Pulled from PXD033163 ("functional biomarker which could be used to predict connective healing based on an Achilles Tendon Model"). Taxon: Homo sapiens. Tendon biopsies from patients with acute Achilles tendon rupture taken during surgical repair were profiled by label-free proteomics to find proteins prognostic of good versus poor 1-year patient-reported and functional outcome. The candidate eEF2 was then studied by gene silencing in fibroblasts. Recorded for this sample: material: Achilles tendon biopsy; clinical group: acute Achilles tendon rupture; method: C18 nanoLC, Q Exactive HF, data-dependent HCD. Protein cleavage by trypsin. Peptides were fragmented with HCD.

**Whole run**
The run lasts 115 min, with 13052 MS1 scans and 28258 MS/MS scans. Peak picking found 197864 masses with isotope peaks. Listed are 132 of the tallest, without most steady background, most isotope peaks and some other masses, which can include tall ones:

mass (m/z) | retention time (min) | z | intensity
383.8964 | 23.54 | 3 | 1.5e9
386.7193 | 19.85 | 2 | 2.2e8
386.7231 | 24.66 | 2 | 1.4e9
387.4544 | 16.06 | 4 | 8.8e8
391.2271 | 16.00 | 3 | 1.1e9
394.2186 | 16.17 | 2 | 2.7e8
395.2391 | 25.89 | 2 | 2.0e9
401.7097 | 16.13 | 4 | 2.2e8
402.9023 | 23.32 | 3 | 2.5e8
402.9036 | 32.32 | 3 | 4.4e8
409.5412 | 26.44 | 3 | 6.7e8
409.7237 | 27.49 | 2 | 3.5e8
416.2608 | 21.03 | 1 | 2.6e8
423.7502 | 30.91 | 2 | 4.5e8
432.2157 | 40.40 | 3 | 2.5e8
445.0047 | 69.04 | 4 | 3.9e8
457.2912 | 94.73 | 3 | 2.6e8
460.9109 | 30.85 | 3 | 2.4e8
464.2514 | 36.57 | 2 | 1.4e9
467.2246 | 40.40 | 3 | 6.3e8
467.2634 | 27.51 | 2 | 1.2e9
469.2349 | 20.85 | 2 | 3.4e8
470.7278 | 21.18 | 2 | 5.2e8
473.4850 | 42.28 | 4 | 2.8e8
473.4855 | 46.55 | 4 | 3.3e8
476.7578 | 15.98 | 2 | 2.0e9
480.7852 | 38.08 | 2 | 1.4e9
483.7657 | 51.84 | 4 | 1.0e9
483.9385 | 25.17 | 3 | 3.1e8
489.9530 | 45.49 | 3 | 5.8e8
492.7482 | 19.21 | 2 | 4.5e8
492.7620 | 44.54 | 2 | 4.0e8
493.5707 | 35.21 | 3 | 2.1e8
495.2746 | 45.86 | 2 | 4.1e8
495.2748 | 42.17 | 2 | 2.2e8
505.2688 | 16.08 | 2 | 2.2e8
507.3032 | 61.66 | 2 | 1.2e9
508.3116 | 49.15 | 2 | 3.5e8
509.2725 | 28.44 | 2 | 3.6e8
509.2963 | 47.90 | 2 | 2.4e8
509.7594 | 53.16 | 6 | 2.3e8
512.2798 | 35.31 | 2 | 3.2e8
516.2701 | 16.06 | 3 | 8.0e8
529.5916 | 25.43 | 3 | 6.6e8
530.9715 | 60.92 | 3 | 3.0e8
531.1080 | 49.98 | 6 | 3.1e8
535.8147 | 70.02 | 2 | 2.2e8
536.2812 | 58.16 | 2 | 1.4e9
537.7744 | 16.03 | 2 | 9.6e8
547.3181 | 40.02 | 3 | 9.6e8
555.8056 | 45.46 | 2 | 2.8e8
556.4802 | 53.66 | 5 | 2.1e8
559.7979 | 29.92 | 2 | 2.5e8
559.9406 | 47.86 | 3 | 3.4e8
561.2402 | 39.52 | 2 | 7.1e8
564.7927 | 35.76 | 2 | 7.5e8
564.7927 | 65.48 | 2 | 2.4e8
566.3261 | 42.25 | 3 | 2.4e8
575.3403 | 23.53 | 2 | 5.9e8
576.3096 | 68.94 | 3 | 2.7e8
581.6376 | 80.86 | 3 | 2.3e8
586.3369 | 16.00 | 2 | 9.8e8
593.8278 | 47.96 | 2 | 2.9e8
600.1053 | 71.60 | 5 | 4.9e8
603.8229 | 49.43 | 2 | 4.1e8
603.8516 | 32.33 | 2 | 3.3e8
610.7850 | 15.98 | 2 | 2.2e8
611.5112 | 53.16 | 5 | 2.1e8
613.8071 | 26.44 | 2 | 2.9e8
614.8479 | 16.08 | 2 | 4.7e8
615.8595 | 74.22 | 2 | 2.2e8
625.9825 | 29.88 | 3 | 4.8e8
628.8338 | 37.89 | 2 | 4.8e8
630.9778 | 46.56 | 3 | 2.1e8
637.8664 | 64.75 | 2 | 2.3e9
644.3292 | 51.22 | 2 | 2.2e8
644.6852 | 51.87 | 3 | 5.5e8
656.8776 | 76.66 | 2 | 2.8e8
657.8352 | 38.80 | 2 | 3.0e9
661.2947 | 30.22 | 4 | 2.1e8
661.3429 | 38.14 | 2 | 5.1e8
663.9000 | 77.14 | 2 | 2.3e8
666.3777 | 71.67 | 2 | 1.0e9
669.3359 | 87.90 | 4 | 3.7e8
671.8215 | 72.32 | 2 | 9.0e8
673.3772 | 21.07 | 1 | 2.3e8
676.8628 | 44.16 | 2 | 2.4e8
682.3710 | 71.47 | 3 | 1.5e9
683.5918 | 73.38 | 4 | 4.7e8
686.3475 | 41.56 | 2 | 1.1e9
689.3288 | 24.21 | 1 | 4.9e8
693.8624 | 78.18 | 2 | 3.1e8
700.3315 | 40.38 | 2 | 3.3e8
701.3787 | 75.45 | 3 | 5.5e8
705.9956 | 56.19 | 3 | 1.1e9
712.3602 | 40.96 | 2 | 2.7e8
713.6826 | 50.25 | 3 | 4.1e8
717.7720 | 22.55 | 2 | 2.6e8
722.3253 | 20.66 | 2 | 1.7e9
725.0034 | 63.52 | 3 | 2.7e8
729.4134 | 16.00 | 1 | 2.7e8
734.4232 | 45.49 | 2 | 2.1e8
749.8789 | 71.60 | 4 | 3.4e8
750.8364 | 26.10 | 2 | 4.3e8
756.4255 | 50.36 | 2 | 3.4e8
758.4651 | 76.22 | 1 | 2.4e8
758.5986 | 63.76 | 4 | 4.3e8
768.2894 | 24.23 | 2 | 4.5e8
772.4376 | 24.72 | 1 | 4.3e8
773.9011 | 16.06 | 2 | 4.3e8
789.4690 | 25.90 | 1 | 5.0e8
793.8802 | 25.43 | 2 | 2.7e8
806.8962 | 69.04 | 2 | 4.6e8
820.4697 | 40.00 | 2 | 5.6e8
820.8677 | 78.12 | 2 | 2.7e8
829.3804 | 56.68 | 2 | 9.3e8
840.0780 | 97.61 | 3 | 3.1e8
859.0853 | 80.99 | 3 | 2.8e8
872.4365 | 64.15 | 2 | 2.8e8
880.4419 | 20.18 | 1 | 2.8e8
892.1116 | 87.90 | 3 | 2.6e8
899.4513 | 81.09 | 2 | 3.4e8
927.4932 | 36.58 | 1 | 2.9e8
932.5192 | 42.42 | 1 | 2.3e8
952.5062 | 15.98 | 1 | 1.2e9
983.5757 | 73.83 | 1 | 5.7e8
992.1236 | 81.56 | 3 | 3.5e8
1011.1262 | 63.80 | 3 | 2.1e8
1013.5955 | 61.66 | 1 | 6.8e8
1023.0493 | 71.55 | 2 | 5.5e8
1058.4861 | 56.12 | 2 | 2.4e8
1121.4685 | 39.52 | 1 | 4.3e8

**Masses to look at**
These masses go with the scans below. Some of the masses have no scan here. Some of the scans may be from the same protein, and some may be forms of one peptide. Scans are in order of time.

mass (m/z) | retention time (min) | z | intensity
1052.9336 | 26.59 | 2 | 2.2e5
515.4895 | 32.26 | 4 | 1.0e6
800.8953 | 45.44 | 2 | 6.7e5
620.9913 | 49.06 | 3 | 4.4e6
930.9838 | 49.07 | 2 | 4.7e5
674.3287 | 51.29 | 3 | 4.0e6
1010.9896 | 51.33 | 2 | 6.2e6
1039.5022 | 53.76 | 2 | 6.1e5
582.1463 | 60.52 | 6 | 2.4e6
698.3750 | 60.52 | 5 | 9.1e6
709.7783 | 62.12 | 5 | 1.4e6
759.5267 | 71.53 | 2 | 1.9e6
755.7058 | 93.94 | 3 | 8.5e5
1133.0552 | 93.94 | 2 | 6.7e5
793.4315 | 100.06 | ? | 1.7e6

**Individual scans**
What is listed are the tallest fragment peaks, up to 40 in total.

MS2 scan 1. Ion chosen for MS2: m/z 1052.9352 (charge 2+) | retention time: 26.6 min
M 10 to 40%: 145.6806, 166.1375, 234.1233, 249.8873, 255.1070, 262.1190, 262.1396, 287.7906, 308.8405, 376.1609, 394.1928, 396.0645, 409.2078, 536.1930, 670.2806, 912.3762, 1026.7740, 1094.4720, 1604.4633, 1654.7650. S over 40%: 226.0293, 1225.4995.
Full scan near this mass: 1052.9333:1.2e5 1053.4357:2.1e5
Proposed sequence: [Carbamidomethyl]-GFNC[Carbamidomethyl]ESKPEAEETC[Carbamidomethyl]FDK
Estimated probability: 0.40
Other possibilities: none of these (prob. 0.60)
Assignments: 234.1233 = a(2); 262.1190 = b(2); 262.1396 = y(2); 376.1609 = b(3); 409.2078 = y(3); 536.1930 = b(4); 670.2806 = y(5); 1225.4995 = y(10)

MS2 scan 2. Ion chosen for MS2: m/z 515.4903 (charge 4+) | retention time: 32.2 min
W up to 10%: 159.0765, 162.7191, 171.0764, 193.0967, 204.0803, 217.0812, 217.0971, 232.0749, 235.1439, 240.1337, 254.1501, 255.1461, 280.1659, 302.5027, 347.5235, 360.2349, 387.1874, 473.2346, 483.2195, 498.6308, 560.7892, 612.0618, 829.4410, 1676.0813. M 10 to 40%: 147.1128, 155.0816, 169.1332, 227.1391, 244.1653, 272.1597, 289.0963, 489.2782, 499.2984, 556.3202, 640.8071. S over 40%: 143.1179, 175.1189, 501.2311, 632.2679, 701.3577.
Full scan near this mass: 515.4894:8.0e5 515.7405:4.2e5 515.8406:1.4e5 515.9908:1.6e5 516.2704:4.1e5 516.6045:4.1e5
Proposed sequence: [Carbamidomethyl]-ITDNMFC[Carbamidomethyl]AGYKPDEGKR
Estimated probability: 0.75
Other possibilities: none of these (prob. 0.25)
Assignments: 143.1179 = a(1); 175.1189 = y(1); 204.0803 = internal C[Carbamidomethyl]A-CO; 217.0812 = internal TD; 232.0749 = internal C[Carbamidomethyl]A; 244.1653 = a(2); 254.1501 = b(2)-H2O; 272.1597 = b(2); 289.0963 = internal C[Carbamidomethyl]AG; 360.2349 = y(3); 387.1874 = b(3); 473.2346 = a(4); 483.2195 = b(4)-H2O; 489.2782 = y(4); 501.2311 = b(4); 560.7892 = y(10) 2+; 632.2679 = b(5); 640.8071 = y(11) 2+; 701.3577 = y(6)

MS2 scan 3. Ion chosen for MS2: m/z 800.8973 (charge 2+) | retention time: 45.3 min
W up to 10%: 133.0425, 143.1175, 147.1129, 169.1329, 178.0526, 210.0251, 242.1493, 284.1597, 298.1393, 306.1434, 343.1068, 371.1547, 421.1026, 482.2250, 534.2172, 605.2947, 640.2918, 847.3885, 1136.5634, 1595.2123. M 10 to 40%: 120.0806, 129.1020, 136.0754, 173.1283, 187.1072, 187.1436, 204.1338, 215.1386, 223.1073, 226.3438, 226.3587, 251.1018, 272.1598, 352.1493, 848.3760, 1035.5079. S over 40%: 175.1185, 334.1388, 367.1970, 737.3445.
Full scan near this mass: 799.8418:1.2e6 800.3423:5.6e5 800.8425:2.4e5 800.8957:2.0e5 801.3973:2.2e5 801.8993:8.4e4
Proposed sequence: SYTITGLQPGTDYK[Carbamidomethyl]
Estimated probability: 0.70
Other possibilities: none of these (prob. 0.30)
Assignments: 136.0754 = Imm-Y; 187.1072 = y(1)-NH3; 187.1436 = internal TI-CO; 204.1338 = y(1); 215.1386 = internal TI; 223.1073 = a(2); 242.1493 = internal LQ; 251.1018 = b(2); 272.1598 = internal ITG; 334.1388 = b(3)-H2O; 352.1493 = b(3); 367.1970 = y(2); 371.1547 = internal PGTD; 482.2250 = y(3); 534.2172 = internal PGTDY; 605.2947 = b(6)-H2O; 640.2918 = y(5); 737.3445 = y(6); 847.3885 = y(7)-H2O; 848.3760 = y(7)-NH3; 1035.5079 = y(9); 1136.5634 = y(10)

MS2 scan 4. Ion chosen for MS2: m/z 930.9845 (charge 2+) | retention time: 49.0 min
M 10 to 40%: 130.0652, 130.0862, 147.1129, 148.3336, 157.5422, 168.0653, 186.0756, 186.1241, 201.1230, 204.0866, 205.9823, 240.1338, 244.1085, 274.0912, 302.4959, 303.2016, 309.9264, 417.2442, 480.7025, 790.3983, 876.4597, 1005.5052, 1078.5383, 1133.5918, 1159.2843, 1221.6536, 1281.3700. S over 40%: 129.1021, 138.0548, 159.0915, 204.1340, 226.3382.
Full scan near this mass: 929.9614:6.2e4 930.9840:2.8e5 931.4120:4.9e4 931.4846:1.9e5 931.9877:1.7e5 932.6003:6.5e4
Proposed sequence: VTGWGNLKETWTANVGK
Estimated probability: 0.99
Assignments: 129.1021 = y(1)-H2O; 130.0862 = y(1)-NH3; 147.1129 = y(1); 159.0915 = Imm-W; 186.1241 = y(2)-H2O; 201.1230 = b(2); 204.1340 = y(2); 240.1338 = b(3)-H2O; 244.1085 = internal GW; 303.2016 = y(3); 417.2442 = y(4); 876.4597 = y(8); 1005.5052 = y(9); 1133.5918 = y(10)

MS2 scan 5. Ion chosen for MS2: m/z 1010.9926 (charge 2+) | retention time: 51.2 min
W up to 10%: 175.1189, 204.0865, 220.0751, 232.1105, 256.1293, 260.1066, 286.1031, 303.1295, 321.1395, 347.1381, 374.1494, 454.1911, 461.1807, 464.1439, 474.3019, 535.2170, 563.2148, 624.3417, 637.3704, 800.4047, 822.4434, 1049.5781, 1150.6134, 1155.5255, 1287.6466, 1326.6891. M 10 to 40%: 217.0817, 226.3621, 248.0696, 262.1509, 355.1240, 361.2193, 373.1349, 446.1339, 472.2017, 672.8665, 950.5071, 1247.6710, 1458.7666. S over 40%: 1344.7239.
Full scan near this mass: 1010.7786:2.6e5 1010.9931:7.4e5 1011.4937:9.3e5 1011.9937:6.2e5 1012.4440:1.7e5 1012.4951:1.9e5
Proposed sequence: DTSC[Carbamidomethyl]VNPPTVQNAYIVSR
Estimated probability: 0.99
Assignments: 175.1189 = y(1); 217.0817 = b(2); 220.0751 = internal SC[Carbamidomethyl]-CO; 232.1105 = internal C[Carbamidomethyl]V-CO; 248.0696 = internal SC[Carbamidomethyl]; 260.1066 = internal C[Carbamidomethyl]V; 262.1509 = y(2); 286.1031 = b(3)-H2O; 347.1381 = internal SC[Carbamidomethyl]V; 361.2193 = y(3); 374.1494 = internal C[Carbamidomethyl]VN; 446.1339 = b(4)-H2O; 461.1807 = internal SC[Carbamidomethyl]VN; 464.1439 = b(4); 474.3019 = y(4); 535.2170 = a(5); 563.2148 = b(5); 624.3417 = y(11) 2+; 637.3704 = y(5); 672.8665 = y(12) 2+; 822.4434 = y(7); 950.5071 = y(8); 1049.5781 = y(9); 1150.6134 = y(10); 1247.6710 = y(11); 1344.7239 = y(12); 1458.7666 = y(13)

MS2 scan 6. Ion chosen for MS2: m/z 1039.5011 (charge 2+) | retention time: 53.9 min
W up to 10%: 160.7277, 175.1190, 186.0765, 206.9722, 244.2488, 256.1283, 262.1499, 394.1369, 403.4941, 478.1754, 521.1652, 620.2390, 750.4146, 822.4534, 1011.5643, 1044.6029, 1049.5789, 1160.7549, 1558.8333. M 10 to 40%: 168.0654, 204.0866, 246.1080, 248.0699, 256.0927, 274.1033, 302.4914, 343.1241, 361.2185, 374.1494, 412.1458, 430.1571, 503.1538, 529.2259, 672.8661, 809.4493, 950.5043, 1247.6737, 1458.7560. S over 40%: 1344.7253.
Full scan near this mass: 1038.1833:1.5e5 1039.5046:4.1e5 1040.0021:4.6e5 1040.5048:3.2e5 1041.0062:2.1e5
Compared with scan 5, the neutral mass is about 57.02 Da heavier. The peaks in common include scan 5's y(3), y(7), y(8), y(9), y(11), y(12), y(12) 2+ and y(13). Moved by the same mass: scan 5's b(2) to 274.1033, b(4) to 521.1652, b(5) to 620.2390.
Proposed sequence: [Carbamidomethyl]-DTSC[Carbamidomethyl]VNPPTVQNAYIVSR
Estimated probability: 0.70
Other possibilities: none of these (prob. 0.30)
Assignments: 175.1190 = y(1); 246.1080 = a(2); 248.0699 = internal SC[Carbamidomethyl]; 256.0927 = b(2)-H2O; 262.1499 = y(2); 274.1033 = b(2); 343.1241 = b(3)-H2O; 361.2185 = y(3); 374.1494 = internal C[Carbamidomethyl]VN; 503.1538 = b(4)-H2O; 521.1652 = b(4); 620.2390 = b(5); 672.8661 = y(12) 2+; 822.4534 = y(7); 950.5043 = y(8); 1049.5789 = y(9); 1247.6737 = y(11); 1344.7253 = y(12); 1458.7560 = y(13)

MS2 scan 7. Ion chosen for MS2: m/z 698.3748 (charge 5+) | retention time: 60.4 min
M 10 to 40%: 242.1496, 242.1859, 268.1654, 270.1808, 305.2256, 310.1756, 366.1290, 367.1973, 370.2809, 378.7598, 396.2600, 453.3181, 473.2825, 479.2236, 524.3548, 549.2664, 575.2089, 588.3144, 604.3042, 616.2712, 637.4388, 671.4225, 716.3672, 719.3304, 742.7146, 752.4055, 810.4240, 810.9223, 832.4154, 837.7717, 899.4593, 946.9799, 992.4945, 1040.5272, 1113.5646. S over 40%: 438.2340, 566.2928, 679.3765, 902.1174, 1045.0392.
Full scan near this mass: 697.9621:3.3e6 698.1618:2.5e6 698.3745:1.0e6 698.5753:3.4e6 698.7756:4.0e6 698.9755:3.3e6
Proposed sequence: LKKPVAFSDYIHPVC[Carbamidomethyl]LPDRETAASLLQAGYK
Estimated probability: 0.90
Assignments: 242.1496 = internal LQ; 242.1859 = b(2); 268.1654 = internal PVA; 310.1756 = y(2); 366.1290 = internal SDY; 367.1973 = y(3); 370.2809 = b(3); 396.2600 = internal KPVA; 438.2340 = y(4); 453.3181 = internal KKPV; 549.2664 = y(5)-NH3; 566.2928 = y(5); 637.4388 = b(6); 679.3765 = y(6); 742.7146 = y(20) 3+; 810.4240 = y(15) 2+; 810.9223 = y(15) 2+ isotope; 899.4593 = b(24) 3+; 902.1174 = y(24) 3+; 946.9799 = y(17) 2+; 1045.0392 = y(19) 2+; 1113.5646 = y(20) 2+

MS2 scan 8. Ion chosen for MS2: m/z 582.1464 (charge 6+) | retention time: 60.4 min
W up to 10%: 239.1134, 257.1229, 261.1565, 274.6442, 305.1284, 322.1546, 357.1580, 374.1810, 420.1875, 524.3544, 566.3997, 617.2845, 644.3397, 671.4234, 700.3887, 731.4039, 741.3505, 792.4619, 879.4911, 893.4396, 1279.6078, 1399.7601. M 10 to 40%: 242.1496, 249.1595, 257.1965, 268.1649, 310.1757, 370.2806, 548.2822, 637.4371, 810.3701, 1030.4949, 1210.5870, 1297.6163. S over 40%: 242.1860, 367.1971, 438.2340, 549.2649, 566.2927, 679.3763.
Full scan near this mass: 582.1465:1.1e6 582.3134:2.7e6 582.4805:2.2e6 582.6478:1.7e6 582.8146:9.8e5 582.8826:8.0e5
Same neutral mass as scan 7, in a different charge state and at about the same time. Shared peaks include that scan's b(2), b(3), b(6), y(2), y(3), y(4), y(5) and y(6).
Proposed sequence: LKKPVAFSDYIHPVC[Carbamidomethyl]LPDRETAASLLQAGYK
Estimated probability: 0.90
Assignments: 242.1496 = internal LQ; 242.1860 = b(2); 257.1229 = internal QAG; 257.1965 = internal KK; 268.1649 = internal PVA; 310.1757 = y(2); 357.1580 = internal PVC[Carbamidomethyl]; 367.1971 = y(3); 370.2806 = b(3); 420.1875 = internal QAGY; 438.2340 = y(4); 549.2649 = y(5)-NH3; 566.2927 = y(5); 566.3997 = b(5); 637.4371 = b(6); 679.3763 = y(6); 700.3887 = b(12) 2+; 792.4619 = y(7); 879.4911 = y(8); 1399.7601 = b(12)

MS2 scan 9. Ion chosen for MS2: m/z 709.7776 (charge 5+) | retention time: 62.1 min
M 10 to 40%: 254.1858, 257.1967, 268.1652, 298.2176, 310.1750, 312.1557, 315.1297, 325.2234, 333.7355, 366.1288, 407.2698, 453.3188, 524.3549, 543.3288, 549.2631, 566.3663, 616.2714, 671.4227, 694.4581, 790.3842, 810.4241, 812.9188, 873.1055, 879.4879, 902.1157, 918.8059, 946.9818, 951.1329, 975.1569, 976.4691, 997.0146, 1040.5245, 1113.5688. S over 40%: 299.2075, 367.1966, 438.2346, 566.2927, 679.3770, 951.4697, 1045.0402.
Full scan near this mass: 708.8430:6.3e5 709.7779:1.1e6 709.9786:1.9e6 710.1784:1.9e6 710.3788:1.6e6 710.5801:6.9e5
Relative to scan 7, this peptide measures about 57.01 Da heavier. Recurring here: scan 7's y(4), y(5), y(6), y(15) 2+, y(17) 2+, y(19) 2+, y(20) 2+ and y(24) 3+. Moved by the same mass: scan 7's b(2) to 299.2075, b(6) to 694.4581.
Proposed sequence: [Carbamidomethyl]-LKKPVAFSDYIHPVC[Carbamidomethyl]LPDRETAASLLQAGYK
Estimated probability: 0.65
Other possibilities: LK[Carbamidomethyl]KPVAFSDYIHPVC[Carbamidomethyl]LPDRETAASLLQAGYK (prob. 0.05); none of these (prob. 0.30)
Too few site-determining ions to place the modification firmly.
Assignments, taking the likeliest candidate: 257.1967 = internal KK; 268.1652 = internal PVA; 299.2075 = b(2); 310.1750 = y(2); 325.2234 = internal KPV; 366.1288 = internal SDY; 367.1966 = y(3); 438.2346 = y(4); 453.3188 = internal KKPV; 524.3549 = b(4); 549.2631 = y(5)-NH3; 566.2927 = y(5); 679.3770 = y(6); 694.4581 = b(6); 810.4241 = y(15) 2+; 873.1055 = y(23) 3+; 879.4879 = y(8); 902.1157 = y(24) 3+; 946.9818 = y(17) 2+; 951.1329 = y(25) 3+; 951.4697 = y(25) 3+ isotope; 1045.0402 = y(19) 2+; 1113.5688 = y(20) 2+

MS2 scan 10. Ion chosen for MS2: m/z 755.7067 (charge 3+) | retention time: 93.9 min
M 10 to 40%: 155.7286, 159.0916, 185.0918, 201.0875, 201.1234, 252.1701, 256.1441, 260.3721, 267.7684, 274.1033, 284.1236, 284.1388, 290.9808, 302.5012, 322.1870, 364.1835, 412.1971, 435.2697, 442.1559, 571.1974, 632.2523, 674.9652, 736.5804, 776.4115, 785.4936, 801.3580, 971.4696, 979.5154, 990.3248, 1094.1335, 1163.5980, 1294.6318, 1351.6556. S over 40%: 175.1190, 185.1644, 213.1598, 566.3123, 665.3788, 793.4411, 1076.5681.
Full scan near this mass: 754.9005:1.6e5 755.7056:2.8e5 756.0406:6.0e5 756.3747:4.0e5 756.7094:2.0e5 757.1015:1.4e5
Proposed sequence: IVEGSDAEIGMSPWQVMLFR
Estimated probability: 0.99
Assignments: 159.0916 = Imm-W; 175.1190 = y(1); 185.0918 = internal SP; 185.1644 = a(2); 201.0875 = internal AE; 213.1598 = b(2); 256.1441 = internal PW-CO; 274.1033 = internal EGS; 284.1388 = internal PW; 322.1870 = y(2); 412.1971 = internal PWQ; 435.2697 = y(3); 566.3123 = y(4); 665.3788 = y(5); 776.4115 = y(6)-NH3; 793.4411 = y(6); 801.3580 = b(8); 971.4696 = b(10); 979.5154 = y(7); 1076.5681 = y(8); 1163.5980 = y(9); 1294.6318 = y(10); 1351.6556 = y(11)

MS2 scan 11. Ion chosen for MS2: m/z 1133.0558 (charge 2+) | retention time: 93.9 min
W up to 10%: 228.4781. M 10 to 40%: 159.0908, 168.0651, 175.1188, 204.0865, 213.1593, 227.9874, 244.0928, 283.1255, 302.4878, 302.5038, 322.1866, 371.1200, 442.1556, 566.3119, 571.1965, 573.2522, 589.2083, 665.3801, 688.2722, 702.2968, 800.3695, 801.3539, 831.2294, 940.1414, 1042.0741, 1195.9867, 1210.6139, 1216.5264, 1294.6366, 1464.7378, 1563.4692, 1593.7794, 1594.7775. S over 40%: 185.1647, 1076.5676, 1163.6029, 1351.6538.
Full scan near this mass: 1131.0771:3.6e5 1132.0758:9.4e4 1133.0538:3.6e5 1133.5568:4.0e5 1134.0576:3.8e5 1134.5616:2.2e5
The same neutral mass as scan 10, in a different charge state and at about the same time. The peaks in common include that scan's y(1), y(2), y(4), y(5), y(8), y(9), y(10) and y(11).
Proposed sequence: IVEGSDAEIGMSPWQVMLFR
Estimated probability: 0.99
Assignments: 159.0908 = Imm-W; 175.1188 = y(1); 185.1647 = a(2); 213.1593 = b(2); 322.1866 = y(2); 566.3119 = y(4); 665.3801 = y(5); 801.3539 = b(8); 1076.5676 = y(8); 1163.6029 = y(9); 1294.6366 = y(10); 1351.6538 = y(11); 1464.7378 = y(12); 1593.7794 = y(13); 1594.7775 = y(13) isotope

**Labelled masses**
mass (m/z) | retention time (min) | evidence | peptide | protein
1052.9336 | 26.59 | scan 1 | [Carbamidomethyl]-GFNC[Carbamidomethyl]ESKPEAEETC[Carbamidomethyl]FDK (only a guess) | FN1, if the peptide is right
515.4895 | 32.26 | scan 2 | [Carbamidomethyl]-ITDNMFC[Carbamidomethyl]AGYKPDEGKR (uncertain) | F2, if the peptide is right
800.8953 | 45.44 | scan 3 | SYTITGLQPGTDYK[Carbamidomethyl] (uncertain) | FN1, if the peptide is right
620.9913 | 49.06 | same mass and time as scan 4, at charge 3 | VTGWGNLKETWTANVGK | F2
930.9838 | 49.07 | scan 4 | VTGWGNLKETWTANVGK | F2
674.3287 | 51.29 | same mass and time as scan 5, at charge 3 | DTSC[Carbamidomethyl]VNPPTVQNAYIVSR | CFH
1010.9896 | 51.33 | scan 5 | DTSC[Carbamidomethyl]VNPPTVQNAYIVSR | CFH
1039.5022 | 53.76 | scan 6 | [Carbamidomethyl]-DTSC[Carbamidomethyl]VNPPTVQNAYIVSR (uncertain) | CFH, if the peptide is right
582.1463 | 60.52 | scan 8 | LKKPVAFSDYIHPVC[Carbamidomethyl]LPDRETAASLLQAGYK | F2
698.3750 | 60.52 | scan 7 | LKKPVAFSDYIHPVC[Carbamidomethyl]LPDRETAASLLQAGYK | F2
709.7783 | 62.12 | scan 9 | [Carbamidomethyl]-LKKPVAFSDYIHPVC[Carbamidomethyl]LPDRETAASLLQAGYK (uncertain) | F2, if the peptide is right
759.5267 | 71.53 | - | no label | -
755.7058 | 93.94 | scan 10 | IVEGSDAEIGMSPWQVMLFR | F2
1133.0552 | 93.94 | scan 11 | IVEGSDAEIGMSPWQVMLFR | F2
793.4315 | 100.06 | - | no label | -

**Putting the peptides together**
- Scans 4, 7, 8, 10 and 11: 3 peptides of Prothrombin (F2, P00734). These scans cover residues 364-383, 468-498 and 501-517 of its 622 residues. Scans 2 and 9 may belong here too.